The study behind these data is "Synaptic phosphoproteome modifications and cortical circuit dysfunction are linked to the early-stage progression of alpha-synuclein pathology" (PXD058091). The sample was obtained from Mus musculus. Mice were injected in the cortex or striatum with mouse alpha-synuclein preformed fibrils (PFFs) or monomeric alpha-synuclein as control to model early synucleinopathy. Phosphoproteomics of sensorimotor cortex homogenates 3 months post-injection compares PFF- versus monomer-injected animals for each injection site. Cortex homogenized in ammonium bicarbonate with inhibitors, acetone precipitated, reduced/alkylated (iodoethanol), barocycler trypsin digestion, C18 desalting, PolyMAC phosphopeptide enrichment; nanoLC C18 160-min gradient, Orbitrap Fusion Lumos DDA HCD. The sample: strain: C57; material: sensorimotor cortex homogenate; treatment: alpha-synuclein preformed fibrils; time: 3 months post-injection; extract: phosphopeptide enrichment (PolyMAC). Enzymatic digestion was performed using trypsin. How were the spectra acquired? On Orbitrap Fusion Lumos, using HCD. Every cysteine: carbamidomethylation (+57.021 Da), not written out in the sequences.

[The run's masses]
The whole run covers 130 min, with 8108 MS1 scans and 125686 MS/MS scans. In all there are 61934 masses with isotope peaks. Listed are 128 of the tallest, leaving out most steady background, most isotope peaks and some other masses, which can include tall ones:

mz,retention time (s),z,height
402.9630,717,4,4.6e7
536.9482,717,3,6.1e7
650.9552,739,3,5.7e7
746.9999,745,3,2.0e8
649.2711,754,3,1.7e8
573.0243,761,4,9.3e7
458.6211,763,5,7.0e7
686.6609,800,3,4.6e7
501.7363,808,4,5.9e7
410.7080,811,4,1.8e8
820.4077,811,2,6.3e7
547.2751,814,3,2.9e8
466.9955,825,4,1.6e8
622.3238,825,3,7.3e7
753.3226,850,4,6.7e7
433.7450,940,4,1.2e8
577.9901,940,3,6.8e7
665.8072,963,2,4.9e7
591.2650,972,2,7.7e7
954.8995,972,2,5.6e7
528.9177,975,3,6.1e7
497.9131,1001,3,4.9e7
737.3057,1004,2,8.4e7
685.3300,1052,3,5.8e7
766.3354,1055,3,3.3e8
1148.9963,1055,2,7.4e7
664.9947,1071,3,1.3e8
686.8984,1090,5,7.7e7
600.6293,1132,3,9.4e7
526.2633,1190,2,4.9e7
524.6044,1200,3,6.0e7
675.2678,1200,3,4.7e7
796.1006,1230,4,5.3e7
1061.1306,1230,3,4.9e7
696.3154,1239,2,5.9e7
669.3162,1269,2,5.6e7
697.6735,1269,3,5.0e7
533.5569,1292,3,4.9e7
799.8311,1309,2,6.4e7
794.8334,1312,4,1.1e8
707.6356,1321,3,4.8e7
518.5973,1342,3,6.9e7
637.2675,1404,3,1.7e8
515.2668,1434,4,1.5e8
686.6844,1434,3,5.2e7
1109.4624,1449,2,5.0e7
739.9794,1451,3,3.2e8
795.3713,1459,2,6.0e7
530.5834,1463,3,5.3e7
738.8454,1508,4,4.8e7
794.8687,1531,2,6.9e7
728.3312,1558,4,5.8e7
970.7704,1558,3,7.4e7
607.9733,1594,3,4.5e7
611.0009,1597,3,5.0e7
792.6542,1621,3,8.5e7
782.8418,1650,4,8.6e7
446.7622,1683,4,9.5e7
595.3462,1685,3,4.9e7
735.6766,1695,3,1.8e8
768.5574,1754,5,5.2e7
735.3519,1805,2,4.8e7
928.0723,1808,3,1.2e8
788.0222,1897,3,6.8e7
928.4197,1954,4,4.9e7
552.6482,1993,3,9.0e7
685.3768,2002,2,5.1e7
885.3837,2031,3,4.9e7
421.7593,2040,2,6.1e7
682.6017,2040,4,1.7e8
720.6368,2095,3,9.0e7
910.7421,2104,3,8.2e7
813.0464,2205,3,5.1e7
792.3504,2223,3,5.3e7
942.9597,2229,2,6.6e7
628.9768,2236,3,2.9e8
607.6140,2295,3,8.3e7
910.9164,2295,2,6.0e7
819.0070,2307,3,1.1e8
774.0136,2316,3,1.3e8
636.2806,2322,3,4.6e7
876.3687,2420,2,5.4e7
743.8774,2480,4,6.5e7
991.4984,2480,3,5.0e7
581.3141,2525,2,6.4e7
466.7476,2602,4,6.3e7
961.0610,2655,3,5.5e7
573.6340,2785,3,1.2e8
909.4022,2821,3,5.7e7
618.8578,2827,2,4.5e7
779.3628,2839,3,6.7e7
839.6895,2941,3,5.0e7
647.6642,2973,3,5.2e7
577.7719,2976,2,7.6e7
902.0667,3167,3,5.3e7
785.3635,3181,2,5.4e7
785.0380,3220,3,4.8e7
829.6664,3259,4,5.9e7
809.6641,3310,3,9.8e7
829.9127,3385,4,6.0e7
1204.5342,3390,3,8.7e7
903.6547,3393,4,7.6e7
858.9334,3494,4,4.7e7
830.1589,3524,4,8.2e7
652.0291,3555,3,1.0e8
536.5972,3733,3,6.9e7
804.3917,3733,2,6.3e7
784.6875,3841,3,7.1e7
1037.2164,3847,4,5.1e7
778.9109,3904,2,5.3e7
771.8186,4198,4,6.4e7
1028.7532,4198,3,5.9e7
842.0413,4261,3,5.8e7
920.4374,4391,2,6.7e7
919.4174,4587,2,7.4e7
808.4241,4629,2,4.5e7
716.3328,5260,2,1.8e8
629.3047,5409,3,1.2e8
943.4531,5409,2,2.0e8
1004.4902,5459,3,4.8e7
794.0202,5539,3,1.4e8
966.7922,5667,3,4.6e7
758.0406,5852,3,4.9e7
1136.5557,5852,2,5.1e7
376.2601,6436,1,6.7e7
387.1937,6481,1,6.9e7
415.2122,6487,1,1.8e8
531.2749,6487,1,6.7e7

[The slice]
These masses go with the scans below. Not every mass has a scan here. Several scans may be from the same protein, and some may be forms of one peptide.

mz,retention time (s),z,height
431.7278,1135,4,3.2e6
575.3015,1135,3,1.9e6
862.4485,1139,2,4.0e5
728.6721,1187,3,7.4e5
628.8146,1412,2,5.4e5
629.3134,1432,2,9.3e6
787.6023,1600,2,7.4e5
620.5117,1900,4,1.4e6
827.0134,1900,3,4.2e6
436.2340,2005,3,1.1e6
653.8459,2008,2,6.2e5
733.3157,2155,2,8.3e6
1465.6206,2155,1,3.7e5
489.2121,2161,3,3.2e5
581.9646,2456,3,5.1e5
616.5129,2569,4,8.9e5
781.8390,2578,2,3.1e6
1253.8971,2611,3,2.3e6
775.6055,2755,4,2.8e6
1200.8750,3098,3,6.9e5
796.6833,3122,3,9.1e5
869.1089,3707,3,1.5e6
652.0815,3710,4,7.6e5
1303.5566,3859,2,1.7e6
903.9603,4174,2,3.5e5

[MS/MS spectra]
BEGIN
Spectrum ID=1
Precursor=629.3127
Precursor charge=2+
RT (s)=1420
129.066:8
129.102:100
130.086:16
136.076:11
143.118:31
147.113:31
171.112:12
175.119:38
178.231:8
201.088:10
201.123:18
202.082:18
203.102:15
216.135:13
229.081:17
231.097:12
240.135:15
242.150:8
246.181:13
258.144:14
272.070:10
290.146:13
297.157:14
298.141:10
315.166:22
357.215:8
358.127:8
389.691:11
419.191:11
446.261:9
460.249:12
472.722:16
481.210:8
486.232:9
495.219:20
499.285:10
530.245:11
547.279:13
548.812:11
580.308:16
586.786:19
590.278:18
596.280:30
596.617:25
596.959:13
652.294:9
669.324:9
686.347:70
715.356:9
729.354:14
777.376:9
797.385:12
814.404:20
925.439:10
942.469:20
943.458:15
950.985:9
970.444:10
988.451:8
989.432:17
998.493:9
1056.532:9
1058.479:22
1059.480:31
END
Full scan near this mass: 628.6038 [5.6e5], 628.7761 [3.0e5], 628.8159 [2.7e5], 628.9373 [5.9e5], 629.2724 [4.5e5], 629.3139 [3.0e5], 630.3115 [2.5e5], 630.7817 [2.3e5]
What each peak is: y1 +R (175.119), y2 +D (290.146), y4 +GI (460.249), y6 +PE (686.347), y7 +Q (814.404), y9 +LQ[Deamidated] (1056.532), b2 +NS (202.082), b3 +L (315.166), b6 +Q[Deamidated]QP (669.324), y7-NH3 (797.385), y8-H2O (925.439), b3-H2O (297.157), b3-NH3 (298.141), b6-NH3 (652.294)
Sequence: NSLQ[Deamidated]QPEGIDR
Probability: 0.90
Runners-up: NSLQQPEGIDR selected as M+1 0.05
Deamidation and a 13C precursor both add about 1 Da.

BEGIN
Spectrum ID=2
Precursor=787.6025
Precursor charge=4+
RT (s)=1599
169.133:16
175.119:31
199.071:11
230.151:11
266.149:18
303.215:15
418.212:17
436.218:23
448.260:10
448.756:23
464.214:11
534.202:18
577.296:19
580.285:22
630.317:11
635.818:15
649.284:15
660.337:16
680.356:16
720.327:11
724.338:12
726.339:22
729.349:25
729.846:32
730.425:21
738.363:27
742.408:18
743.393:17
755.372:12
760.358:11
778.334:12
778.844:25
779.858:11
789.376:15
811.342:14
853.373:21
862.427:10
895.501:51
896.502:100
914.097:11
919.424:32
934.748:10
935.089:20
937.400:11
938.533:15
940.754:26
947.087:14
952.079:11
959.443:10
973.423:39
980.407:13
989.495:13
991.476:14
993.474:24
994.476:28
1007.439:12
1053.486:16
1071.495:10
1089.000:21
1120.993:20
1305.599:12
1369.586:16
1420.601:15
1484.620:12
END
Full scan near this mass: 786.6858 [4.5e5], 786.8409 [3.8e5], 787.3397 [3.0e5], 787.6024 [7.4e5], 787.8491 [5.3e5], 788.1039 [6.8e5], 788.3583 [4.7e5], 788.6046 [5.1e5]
What each peak is: y1 +R (175.119), y5 (577.296), y6 +M[Oxidation] (724.338), y7 +E (853.373), y9 +SL (1053.486), y13 (1369.586), y14 +D (1484.620), y15^2 +H (811.342), y19^2 (980.407), y22^2 +PAL (1120.993), y28^3 (973.423), b2 +KT (230.151), y6-CH4SO (660.337), y7-CH4SO (789.376), y9-CH4SO (989.495), y13-CH4SO (1305.599), y22-CH4SO^2 (1089.000), b28-H2O^2 (1420.601)
Sequence: KTPEGRAS[Phospho]PALGSGHHDGSGDSLEM[Oxidation]SSLDR
Probability: 0.85
Runners-up: other 0.15

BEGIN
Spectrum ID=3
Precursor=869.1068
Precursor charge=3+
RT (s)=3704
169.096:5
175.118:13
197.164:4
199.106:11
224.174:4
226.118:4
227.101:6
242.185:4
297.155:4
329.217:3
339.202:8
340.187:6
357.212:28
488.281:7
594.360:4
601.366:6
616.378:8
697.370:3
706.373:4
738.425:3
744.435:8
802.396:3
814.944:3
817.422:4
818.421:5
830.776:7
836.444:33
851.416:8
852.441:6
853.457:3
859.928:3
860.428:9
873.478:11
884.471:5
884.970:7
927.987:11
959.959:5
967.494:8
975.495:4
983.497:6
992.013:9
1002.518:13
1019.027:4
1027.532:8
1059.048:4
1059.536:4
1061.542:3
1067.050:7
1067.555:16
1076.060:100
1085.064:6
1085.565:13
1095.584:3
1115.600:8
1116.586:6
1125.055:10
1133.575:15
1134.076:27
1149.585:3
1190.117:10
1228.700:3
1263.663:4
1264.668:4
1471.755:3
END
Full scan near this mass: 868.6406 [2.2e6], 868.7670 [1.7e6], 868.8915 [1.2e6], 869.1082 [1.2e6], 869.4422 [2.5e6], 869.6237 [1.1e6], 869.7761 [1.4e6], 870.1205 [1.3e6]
What each peak is: y1 +R (175.118), y6 (616.378), y7 +Q (744.435), y8 +E (873.478), y9 +E (1002.518), y10 +L (1115.600), y11 +L (1228.700), y13 +EN (1471.755), y20^2 (1125.055), b2 +KL (242.185), b3 +D (357.212), b14^2 (802.396), y16-H3PO4^2 (884.471), y17-H3PO4^2 (927.987), y18-H3PO4^2 (992.013), y19-H3PO4^2 (1027.532), y20-H3PO4^2 (1076.060), y21-H3PO4^2 (1133.575), y22-H3PO4^2 (1190.117), b2-H2O (224.174), b3-H2O (339.202), b3-NH3 (340.187), a3 (329.217), parent-H3PO4^3 (836.444), PA internal (169.096), PAQ internal (297.155), y16-H3PO4^2+i (884.970), y21-H3PO4^2+i (1134.076)
Sequence: KLDPAQSAS[Phospho]RENLLEEQGSIALR
Probability: 0.90
Runners-up: KLDPAQS[Phospho]ASRENLLEEQGSIALR 0.10
The doubt is over which residue is modified.

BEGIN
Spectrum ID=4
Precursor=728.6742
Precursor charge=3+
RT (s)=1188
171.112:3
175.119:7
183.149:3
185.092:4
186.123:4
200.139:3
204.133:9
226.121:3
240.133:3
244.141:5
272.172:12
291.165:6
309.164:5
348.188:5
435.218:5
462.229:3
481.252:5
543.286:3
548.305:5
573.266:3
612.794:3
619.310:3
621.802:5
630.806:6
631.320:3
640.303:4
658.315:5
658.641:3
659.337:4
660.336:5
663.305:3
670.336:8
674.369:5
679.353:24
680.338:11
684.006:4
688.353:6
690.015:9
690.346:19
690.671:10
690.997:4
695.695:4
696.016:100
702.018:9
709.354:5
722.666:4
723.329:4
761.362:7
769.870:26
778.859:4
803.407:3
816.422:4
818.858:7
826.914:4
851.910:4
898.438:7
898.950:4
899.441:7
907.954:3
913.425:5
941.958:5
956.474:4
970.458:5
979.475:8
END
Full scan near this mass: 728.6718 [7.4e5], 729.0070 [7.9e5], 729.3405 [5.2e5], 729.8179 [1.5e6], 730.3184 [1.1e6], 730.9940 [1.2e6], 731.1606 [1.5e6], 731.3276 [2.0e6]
What each peak is: y2 +GK (204.133), y3 +S (291.165), y4 +G (348.188), y5 +S (435.218), y6 +I (548.305), y10 (979.475), y15^2 (803.407), b2 +RS (244.141), b14^2 (818.858), y2-H2O (186.123), y13-H2O^2 (680.338), y17-H2O^2 (913.425), b5-H3PO4 (481.252), b7-H3PO4 (709.354), b14-H3PO4^2 (769.870), b17-H3PO4^2 (898.438), b18-H3PO4^2 (941.958), b19-H3PO4^2 (970.458), parent-H3PO4^3 (696.016), parent-H2O^3 (722.666), SP internal (185.092)
Sequence: RSPAS[Phospho]IDRQNTQSDISGSGK
Probability: 0.65
Runners-up: RS[Phospho]PASIDRQNTQSDISGSGK 0.20; RSPASIDRQNTQS[Phospho]DISGSGK 0.05
The doubt is over which residue is modified.

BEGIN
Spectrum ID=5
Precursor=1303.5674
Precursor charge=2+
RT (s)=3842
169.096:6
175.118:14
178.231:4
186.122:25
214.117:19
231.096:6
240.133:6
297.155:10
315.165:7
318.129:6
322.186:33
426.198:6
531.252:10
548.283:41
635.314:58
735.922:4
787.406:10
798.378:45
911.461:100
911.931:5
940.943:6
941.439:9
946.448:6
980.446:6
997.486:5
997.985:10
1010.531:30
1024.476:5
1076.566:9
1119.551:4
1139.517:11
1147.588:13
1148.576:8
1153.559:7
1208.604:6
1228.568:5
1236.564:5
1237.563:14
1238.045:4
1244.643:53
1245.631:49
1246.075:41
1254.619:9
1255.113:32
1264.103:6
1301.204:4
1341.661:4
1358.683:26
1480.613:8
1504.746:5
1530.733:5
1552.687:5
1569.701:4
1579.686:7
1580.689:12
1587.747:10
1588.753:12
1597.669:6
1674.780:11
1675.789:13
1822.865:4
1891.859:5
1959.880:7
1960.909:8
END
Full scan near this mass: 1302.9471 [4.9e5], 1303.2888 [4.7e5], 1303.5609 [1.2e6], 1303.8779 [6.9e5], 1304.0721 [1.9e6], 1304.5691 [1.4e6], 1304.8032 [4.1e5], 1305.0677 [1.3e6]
What each peak is: y1 +R (175.118), y2 +F (322.186), y4 +PE (548.283), y5 +S (635.314), y6 +Y (798.378), y7 +L (911.461), y8 +V (1010.531), y9 +H (1147.588), y10 +P (1244.643), y11 +N (1358.683), y13 +GD (1530.733), y14 +G (1587.747), y15 +S (1674.780), b2 +NV (214.117), b3 +T (315.165), y4-NH3 (531.252), y11-NH3 (1341.661), y17-NH3 (1891.859), b3-H2O (297.155), b4-H2O (426.198), b16-H3PO4 (1597.669), a2 (186.122), TE internal (231.096), TES internal (318.129), y14+i (1588.753), y15+i (1675.789)
Sequence: NVTESS[Phospho]SFSGGDNPHVLYSPEFR
Probability: 0.40
Runners-up: NVTES[Phospho]SSFSGGDNPHVLYSPEFR 0.30; NVTESSS[Phospho]FSGGDNPHVLYSPEFR 0.20
The doubt is over which residue is modified.

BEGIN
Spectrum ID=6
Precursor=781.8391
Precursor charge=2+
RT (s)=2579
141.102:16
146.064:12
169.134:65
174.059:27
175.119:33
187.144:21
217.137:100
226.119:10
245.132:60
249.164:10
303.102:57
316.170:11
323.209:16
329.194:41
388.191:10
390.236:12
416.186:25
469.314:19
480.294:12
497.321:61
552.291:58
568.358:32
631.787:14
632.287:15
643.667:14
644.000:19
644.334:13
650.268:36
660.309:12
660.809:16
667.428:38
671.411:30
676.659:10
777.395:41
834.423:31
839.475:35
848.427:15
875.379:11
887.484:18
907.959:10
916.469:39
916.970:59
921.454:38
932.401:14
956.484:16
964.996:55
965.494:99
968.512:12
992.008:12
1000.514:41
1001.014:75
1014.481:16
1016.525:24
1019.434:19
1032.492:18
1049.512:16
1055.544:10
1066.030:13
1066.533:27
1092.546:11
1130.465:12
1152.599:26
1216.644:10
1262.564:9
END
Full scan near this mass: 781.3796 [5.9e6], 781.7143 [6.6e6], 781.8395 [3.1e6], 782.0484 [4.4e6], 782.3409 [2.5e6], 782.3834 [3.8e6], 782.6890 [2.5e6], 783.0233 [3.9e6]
What each peak is: y1 +R (175.119), y3 +PG (329.194), y6 +PGS[Phospho] (650.268), y8 +PQ (875.379), y9 +G (932.401), y10 +S (1019.434), b1 +[Acetyl]-M (174.059), b2 +E (303.102), b3 +I (416.186), y6-H3PO4 (552.291), y8-H3PO4 (777.395), y9-H3PO4 (834.423), y10-H3PO4 (921.454), y11-H3PO4 (1049.512), y11-NH3 (1130.465), a1 (146.064), a3 (388.191)
Sequence: [Acetyl]-MEIQSGPQPGS[Phospho]PGR
Probability: 0.99
Looks chimeric with: MSESLETDPAITAAK [z=2] - y4 (390.236), y7 (671.411), y9 (887.484), y10 (1016.525), y12 (1216.644)

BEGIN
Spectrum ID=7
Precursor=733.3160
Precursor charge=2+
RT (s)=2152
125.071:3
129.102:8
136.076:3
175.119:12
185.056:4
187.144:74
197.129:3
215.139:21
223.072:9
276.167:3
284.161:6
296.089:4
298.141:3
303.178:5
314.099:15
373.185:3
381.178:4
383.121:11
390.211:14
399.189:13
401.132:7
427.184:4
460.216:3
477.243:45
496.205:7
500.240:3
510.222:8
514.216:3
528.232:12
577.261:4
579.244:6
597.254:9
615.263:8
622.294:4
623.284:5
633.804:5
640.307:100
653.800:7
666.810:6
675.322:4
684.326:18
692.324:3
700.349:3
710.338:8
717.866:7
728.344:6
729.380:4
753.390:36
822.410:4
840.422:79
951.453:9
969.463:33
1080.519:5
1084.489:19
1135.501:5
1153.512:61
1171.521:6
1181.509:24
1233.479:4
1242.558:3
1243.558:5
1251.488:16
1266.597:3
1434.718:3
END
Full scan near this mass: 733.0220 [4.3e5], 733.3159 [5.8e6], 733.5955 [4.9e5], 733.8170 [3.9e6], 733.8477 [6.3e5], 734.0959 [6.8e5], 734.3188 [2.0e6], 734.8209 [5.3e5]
What each peak is: y1 +R (175.119), y2 +Q (303.178), y3 +S (390.211), y4 +S (477.243), y5 +Y (640.307), y6 +I (753.390), y7 +S (840.422), y8 +E (969.463), y9 +D (1084.489), y10 +S[Phospho] (1251.488), b2 +TL (215.139), y3-NH3 (373.185), y4-NH3 (460.216), y5-H2O (622.294), y5-NH3 (623.284), y7-H2O (822.410), y8-H2O (951.453), y10-H3PO4 (1153.512), y10-H2O (1233.479), y10-H3PO4^2 (577.261), y11-H3PO4 (1266.597), y11-H3PO4^2 (633.804), b2-H2O (197.129), b3-H3PO4 (284.161), b4-H3PO4 (399.189), b5-H3PO4 (528.232), b6-H3PO4 (615.263), b7-H3PO4 (728.344), a2 (187.144), parent-H3PO4^2 (684.326), immonium Y (136.076)
Sequence: TLS[Phospho]DESIYSSQR
Probability: 0.99

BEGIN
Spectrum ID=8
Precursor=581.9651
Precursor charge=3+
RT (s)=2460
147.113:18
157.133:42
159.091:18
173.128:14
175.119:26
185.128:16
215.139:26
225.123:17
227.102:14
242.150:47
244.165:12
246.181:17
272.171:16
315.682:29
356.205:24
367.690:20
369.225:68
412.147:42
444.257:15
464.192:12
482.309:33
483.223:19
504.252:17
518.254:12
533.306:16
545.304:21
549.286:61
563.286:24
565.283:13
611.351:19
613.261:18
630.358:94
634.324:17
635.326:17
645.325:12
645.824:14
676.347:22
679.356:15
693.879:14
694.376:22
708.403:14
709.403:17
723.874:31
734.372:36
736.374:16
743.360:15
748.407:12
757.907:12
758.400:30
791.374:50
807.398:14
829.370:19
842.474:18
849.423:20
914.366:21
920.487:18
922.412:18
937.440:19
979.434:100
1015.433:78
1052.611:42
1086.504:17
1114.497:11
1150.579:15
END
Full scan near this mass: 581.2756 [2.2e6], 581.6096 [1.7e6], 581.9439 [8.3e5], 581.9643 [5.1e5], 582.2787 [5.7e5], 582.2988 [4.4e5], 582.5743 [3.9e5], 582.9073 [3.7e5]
What each peak is: y1 +K (147.113), y2 +V (246.181), y4^2 +IQ (244.165), y10 (1150.579), b2 +LQ (242.150), y8-H3PO4 (842.474), y10-H3PO4 (1052.611), y11-H2O^2 (635.326), y13-NH3^2 (743.360), b2-NH3 (225.123)
Sequence: LQQSHPLS[Phospho]ASQIQVK
Probability: 0.45
Runners-up: LQQSHPLSAS[Phospho]QIQVK 0.45
The doubt is over which residue is modified.

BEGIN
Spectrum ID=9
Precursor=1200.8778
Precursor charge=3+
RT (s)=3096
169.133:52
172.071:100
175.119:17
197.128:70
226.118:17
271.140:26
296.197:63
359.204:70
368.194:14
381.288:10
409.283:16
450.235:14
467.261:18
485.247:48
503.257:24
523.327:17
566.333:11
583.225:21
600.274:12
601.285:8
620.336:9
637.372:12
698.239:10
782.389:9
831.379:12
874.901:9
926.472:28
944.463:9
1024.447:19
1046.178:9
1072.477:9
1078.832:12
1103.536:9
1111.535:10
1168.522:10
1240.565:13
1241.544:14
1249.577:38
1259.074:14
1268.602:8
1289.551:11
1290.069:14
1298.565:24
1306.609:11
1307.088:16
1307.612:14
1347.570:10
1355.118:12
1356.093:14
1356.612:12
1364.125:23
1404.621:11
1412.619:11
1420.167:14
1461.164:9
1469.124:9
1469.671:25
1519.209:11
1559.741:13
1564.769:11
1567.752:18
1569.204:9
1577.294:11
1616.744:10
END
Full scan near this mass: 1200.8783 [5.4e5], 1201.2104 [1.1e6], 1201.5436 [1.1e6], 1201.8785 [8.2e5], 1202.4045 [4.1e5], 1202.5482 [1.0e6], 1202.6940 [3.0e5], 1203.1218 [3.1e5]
What each peak is: y1 +R (175.119), y3 +PS (359.204), y5 +GS (503.257), y24^2 (1347.570), b2 +GN (172.071), b3 +V (271.140), b4 +P (368.194), b5 +V (467.261), b6 +V (566.333), y5-H2O (485.247), y6-H2O (600.274), y9-H2O (926.472), y22-H2O^2 (1168.522), y24-H3PO4^2 (1298.565), y26-H3PO4^2 (1412.619), y30-H3PO4^2 (1616.744), b5-NH3 (450.235), VPV internal (296.197), PVVL internal (409.283), PVVLN internal (523.327)
Sequence: GNVPVVLNNPY[Phospho]S[Phospho]ENEQSPASGKQSPTKN[Deamidated]GSPSR
Probability: 0.30
Runners-up: GNVPVVLNNPYSENEQSPASGKQS[Phospho]PTKNGS[Phospho]PSR selected as M+1 0.10; GNVPVVLNNPYSENEQSPASGKQSPT[Phospho]KNGS[Phospho]PSR selected as M+1 0.10; GNVPVVLNNPYSENEQS[Phospho]PASGKQS[Phospho]PTKNGSPSR selected as M+1 0.05; other 0.45

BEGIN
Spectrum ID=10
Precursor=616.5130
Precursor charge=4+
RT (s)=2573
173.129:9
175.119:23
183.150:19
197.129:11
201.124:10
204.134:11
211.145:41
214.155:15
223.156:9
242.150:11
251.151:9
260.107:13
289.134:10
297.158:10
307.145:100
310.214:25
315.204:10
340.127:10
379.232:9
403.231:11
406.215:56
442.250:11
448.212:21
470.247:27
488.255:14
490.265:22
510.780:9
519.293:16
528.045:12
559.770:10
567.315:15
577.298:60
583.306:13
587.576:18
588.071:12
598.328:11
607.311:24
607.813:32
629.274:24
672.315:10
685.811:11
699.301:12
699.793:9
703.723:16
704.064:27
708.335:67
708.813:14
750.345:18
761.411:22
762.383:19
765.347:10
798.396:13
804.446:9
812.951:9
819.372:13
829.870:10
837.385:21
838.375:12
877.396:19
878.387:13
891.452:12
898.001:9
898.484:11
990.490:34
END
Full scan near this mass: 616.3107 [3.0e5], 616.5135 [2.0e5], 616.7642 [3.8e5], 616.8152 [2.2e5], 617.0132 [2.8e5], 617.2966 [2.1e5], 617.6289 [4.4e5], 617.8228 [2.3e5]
What each peak is: y1 +R (175.119), y3 +LD (403.231), y4 +S (490.265), y5 +S (577.298), y6 +M (708.335), y7 +E (837.385), y7-H2O (819.372)
Sequence: AS[Phospho]PALGSGHHDGSGDSLEMSSLDR
Probability: 0.55
Runners-up: ASPALGSGHHDGSGDS[Phospho]LEMSSLDR 0.10; ASPALGS[Phospho]GHHDGSGDSLEMSSLDR 0.10; ASPALGSGHHDGS[Phospho]GDSLEMSSLDR 0.10
The doubt is over which residue is modified.

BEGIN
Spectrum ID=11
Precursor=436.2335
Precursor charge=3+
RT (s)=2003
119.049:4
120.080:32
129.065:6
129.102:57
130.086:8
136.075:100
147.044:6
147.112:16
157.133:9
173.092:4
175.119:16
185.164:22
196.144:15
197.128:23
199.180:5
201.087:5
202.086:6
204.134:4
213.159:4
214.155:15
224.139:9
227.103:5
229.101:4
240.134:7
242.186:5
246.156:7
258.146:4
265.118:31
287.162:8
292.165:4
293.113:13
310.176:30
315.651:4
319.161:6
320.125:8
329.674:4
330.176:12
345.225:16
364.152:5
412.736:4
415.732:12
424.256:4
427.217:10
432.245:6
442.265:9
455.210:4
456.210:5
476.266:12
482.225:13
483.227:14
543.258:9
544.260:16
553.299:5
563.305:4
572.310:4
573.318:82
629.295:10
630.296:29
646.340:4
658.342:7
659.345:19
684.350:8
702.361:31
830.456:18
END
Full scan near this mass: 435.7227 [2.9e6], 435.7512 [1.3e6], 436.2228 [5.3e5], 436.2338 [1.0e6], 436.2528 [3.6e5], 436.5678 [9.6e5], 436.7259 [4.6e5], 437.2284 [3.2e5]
What each peak is: y1 +R (175.119), y2 +A (246.156), y3 +V (345.225), y4 +M (476.266), y5 +P (573.318), y5^2 (287.162), y6 +E (702.361), y7 +K (830.456), y7^2 (415.732), y10^2 +EAL (572.310), b2 +YE (293.113), b3 +A (364.152), y6-H2O (684.350), y10-H2O^2 (563.305), a2 (265.118), EA-CO internal (173.092), EA internal (201.087), EP internal (227.103), PM internal (229.101), KE-H2O internal (240.134), LK internal (242.186), KE internal (258.146), EALK internal (442.265), immonium Y (136.075)
Sequence: YEALKEPMVAR
Probability: 0.99

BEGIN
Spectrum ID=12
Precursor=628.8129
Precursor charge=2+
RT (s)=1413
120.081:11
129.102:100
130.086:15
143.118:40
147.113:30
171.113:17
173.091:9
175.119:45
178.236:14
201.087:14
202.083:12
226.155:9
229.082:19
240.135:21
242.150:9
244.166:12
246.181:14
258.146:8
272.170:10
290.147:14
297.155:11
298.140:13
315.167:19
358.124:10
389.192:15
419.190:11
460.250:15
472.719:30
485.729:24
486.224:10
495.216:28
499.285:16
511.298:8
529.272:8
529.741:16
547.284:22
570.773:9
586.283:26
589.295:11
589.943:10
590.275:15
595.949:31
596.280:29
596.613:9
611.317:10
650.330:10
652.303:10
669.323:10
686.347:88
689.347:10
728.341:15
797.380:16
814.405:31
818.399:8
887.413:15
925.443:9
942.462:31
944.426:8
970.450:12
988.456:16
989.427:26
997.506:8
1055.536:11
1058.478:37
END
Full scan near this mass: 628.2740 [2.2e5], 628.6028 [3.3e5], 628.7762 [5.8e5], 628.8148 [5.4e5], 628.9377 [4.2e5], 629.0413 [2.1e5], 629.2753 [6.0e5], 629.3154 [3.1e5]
Relative to scan 1, this peptide measures about 1.00 Da lighter. The peaks in common include that scan's b2, b3, y1, y2, y4, y6 and y7. Shifted by that mass: that scan's y9 to 1055.536.
What each peak is: y1 +R (175.119), y2 +D (290.147), y4 +GI (460.250), y5 +E (589.295), y6 +P (686.347), y7 +Q (814.405), y8 +Q (942.462), y9 +L (1055.536), b2 +NS (202.083), b3 +L (315.167), b7 (797.380), y6-NH3 (669.323), y8-NH3 (925.443), b3-H2O (297.155), b3-NH3 (298.140), b6-H2O (650.330)
Sequence: NSLQQPEGIDR
Probability: 0.90

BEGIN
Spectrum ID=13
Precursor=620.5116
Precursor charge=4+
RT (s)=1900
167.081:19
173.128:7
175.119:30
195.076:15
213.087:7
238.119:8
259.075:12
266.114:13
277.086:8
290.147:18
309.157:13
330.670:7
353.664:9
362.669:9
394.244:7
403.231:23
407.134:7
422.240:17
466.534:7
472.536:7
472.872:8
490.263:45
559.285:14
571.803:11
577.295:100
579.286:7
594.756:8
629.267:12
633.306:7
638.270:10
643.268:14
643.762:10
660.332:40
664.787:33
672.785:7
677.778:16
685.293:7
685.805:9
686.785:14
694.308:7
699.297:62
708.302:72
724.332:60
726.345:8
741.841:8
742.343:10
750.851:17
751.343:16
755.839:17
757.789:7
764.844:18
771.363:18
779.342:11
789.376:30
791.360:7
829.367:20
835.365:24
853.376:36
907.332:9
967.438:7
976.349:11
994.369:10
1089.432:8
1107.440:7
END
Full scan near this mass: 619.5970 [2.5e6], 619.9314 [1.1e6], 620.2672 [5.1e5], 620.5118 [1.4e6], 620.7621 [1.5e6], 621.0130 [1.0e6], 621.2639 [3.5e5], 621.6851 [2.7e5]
Relative to scan 2, this peptide measures about 668.36 Da lighter. Recurring here: scan 2's y1, y5, y6 and y7.
What each peak is: y1 +R (175.119), y2 +D (290.147), y3 +L (403.231), y4 +S (490.263), y5 +S (577.295), y6 +M[Oxidation] (724.332), y6^2 (362.669), y7 +E (853.376), y13^2 (685.293), b4 (407.134), y5-H2O (559.285), y6-CH4SO (660.332), y6-CH4SO^2 (330.670), y6-H2O^2 (353.664), y7-CH4SO (789.376), y7-H2O (835.365), b3-H3PO4 (238.119), b4-H3PO4 (309.157), b5-H3PO4 (422.240), b15-H3PO4^2 (664.787), b16-H3PO4^2 (708.302), b17-H3PO4^2 (764.844), b18-H3PO4^2 (829.367), EM[Oxidation]-H2O internal (259.075), EM[Oxidation] internal (277.086)
Sequence: AS[Phospho]PALGSGHHDGSGDSLEM[Oxidation]SSLDR
Probability: 0.98

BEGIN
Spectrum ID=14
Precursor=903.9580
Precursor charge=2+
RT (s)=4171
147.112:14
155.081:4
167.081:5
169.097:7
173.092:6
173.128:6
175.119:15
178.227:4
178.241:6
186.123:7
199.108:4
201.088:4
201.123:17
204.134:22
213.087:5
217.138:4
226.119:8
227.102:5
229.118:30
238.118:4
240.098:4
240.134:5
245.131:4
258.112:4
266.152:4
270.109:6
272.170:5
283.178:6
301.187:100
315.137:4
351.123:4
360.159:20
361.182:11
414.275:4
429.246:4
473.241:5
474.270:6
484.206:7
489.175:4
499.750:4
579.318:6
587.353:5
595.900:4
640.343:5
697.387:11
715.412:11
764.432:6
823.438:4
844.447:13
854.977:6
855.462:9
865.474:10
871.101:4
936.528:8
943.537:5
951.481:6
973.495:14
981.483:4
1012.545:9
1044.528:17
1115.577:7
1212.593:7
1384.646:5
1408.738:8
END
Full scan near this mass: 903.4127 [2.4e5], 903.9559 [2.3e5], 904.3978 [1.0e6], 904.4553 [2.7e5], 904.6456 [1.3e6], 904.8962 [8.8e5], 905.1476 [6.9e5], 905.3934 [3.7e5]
What each peak is: y1 +K (147.112), y2 +G (204.134), y3 +P (301.187), y4 +I (414.275), y7 +PDA (697.387), b2 +DI (229.118), b3 +M (360.159), b4 +L (473.241), b9 (943.537), y2-H2O (186.123), y3-H2O (283.178), b10-H3PO4 (1012.545), b14-H3PO4 (1408.738), a2 (201.123), parent-H3PO4^2 (854.977), PG internal (155.081), AT internal (173.092), PD internal (213.087), IM-CO internal (217.138), IM internal (245.131)
Sequence: DIMLATGKLS[Phospho]PDAIPGK
Probability: 0.98

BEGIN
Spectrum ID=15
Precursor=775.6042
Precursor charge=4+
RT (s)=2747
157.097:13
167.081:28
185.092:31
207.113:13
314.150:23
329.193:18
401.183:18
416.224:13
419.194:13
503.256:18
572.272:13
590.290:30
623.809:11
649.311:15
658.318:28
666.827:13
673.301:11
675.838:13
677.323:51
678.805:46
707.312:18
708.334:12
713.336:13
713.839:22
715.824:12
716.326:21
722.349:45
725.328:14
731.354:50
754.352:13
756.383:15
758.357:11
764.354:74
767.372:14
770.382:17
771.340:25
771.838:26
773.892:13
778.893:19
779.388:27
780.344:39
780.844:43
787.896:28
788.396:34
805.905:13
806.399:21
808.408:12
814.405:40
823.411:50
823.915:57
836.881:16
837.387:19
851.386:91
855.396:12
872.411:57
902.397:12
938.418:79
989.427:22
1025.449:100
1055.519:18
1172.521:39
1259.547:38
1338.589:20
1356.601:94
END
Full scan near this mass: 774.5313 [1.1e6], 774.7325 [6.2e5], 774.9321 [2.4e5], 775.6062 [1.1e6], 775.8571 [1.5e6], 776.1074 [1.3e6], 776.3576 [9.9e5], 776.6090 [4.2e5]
What each peak is: y3 +GPR (329.193), y4 +S (416.224), y5 +S (503.256), y6 +S (590.290), y7 +S (677.323), y8 +S (764.354), y9 +S (851.386), y10 +S (938.418), y11 +S (1025.449), y12 +F (1172.521), y13 +S (1259.547), y14 +P (1356.601), y14^2 (678.805), b14^2 (780.344), b15^2 +L (836.881), b16^2 +A (872.411), y6-H2O (572.272), y14-H2O (1338.589), b12-H3PO4^2 (623.809), b13-H2O^2 (707.312), b14-H3PO4^2 (731.354), b15-H3PO4^2 (787.896), b16-H3PO4^2 (823.411), parent-NH3^4 (771.340), PS-CO internal (157.097), PS-H2O internal (167.081), PS internal (185.092), PSFS internal (419.194), b14^2+i (780.844), b15-H3PO4^2+i (788.396), b16-H3PO4^2+i (823.915), b15^2+i (837.387)
Sequence: SS[Phospho]PKEELHPTASSQLAPSFSSSSSSSSGPR
Probability: 0.65
Runners-up: S[Phospho]SPKEELHPTASSQLAPSFSSSSSSSSGPR 0.20; SSPKEELHPT[Phospho]ASSQLAPSFSSSSSSSSGPR 0.05; SSPKEELHPTAS[Phospho]SQLAPSFSSSSSSSSGPR 0.05
The doubt is over which residue is modified.

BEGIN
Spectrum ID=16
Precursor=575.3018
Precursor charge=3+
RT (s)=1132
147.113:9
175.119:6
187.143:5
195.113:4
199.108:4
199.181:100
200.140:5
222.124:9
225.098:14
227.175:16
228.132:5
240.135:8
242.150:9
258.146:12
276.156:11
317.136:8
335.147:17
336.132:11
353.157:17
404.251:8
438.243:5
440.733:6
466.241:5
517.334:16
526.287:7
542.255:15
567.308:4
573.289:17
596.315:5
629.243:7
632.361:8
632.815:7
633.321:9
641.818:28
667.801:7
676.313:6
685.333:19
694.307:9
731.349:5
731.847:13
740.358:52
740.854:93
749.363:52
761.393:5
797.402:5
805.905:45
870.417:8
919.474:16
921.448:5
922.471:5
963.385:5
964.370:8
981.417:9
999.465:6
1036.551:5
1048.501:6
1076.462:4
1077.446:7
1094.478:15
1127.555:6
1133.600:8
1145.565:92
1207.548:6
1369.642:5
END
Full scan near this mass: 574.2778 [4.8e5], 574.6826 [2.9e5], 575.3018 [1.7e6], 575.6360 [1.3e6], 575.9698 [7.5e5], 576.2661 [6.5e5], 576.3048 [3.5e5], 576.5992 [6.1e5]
What each peak is: y1 +K (147.113), y2 +E (276.156), y3 +K (404.251), y4 +L (517.334), y5 +D (632.361), y8 +SAE (919.474), y10 +PE (1145.565), y10^2 (573.289), y11^2 +H (641.818), y12^2 +S (685.333), y13^2 +Q (749.363), y14^2 +I (805.905), b2 +LI (227.175), y2-H2O (258.146), y10-H2O (1127.555), y11-H2O^2 (632.815), y13-H2O^2 (740.358), y13-NH3^2 (740.854), a2 (199.181), SH internal (225.098), IQ internal (242.150), QSH-H2O internal (335.147), QSH internal (353.157), IQSH internal (466.241), PESAED internal (629.243), y11-H2O^2+i (633.321)
Sequence: LIQSHPESAEDLKEK
Probability: 0.99

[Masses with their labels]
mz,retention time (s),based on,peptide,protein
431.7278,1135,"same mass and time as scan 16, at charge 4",LIQSHPESAEDLKEK,Sptan1
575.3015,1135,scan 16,LIQSHPESAEDLKEK,Sptan1
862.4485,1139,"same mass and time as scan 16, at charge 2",LIQSHPESAEDLKEK,Sptan1
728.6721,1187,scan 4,RSPAS[Phospho]IDRQNTQSDISGSGK (site uncertain),Sipa1l1
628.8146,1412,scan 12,NSLQQPEGIDR,Pde1a
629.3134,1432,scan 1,NSLQ[Deamidated]QPEGIDR,Pde1a
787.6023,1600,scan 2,KTPEGRAS[Phospho]PALGSGHHDGSGDSLEM[Oxidation]SSLDR,Tomm70
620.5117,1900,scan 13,AS[Phospho]PALGSGHHDGSGDSLEM[Oxidation]SSLDR,Tomm70
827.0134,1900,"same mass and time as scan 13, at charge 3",AS[Phospho]PALGSGHHDGSGDSLEM[Oxidation]SSLDR,Tomm70
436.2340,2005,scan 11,YEALKEPMVAR,Sptan1
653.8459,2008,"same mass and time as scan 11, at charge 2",YEALKEPMVAR,Sptan1
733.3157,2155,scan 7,TLS[Phospho]DESIYSSQR,Sipa1l1
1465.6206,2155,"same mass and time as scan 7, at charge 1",TLS[Phospho]DESIYSSQR,Sipa1l1
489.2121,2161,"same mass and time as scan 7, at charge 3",TLS[Phospho]DESIYSSQR,Sipa1l1
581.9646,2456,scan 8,LQQSHPLS[Phospho]ASQIQVK (site uncertain),Sptan1
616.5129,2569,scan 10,AS[Phospho]PALGSGHHDGSGDSLEMSSLDR (site uncertain),Tomm70
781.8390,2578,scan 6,[Acetyl]-MEIQSGPQPGS[Phospho]PGR,Ttll12
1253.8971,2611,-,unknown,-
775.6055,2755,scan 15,SS[Phospho]PKEELHPTASSQLAPSFSSSSSSSSGPR (site uncertain),Sipa1l1
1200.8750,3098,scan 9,GNVPVVLNNPY[Phospho]S[Phospho]ENEQSPASGKQSPTKN[Deamidated]GSPSR (only a guess),"Nos1, if the peptide is right"
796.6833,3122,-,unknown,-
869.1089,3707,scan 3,KLDPAQSAS[Phospho]RENLLEEQGSIALR (site uncertain),Sptan1
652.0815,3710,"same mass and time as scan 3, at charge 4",KLDPAQSAS[Phospho]RENLLEEQGSIALR (site uncertain),Sptan1
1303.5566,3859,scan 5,NVTESS[Phospho]SFSGGDNPHVLYSPEFR (site uncertain),Mag
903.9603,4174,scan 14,DIMLATGKLS[Phospho]PDAIPGK,Fasn

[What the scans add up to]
- Scans 2, 10 and 13: 2 peptides of Mitochondrial import receptor subunit TOM70 (Tomm70, Q9CZW5). These scans cover residues 87-116 of its 611 residues.
- Scans 3, 8, 11 and 16: 4 peptides of Spectrin alpha chain, non-erythrocytic 1 (Sptan1, P16546). These scans cover residues 321-335, 766-776, 1023-1045 and 1299-1313 of its 2472 residues.
- Scans 4, 7 and 15: 3 peptides of Signal-induced proliferation-associated 1-like protein 1 (Sipa1l1, Q8C0T5). These scans cover residues 1180-1199, 1421-1450 and 1562-1573 of its 1782 residues.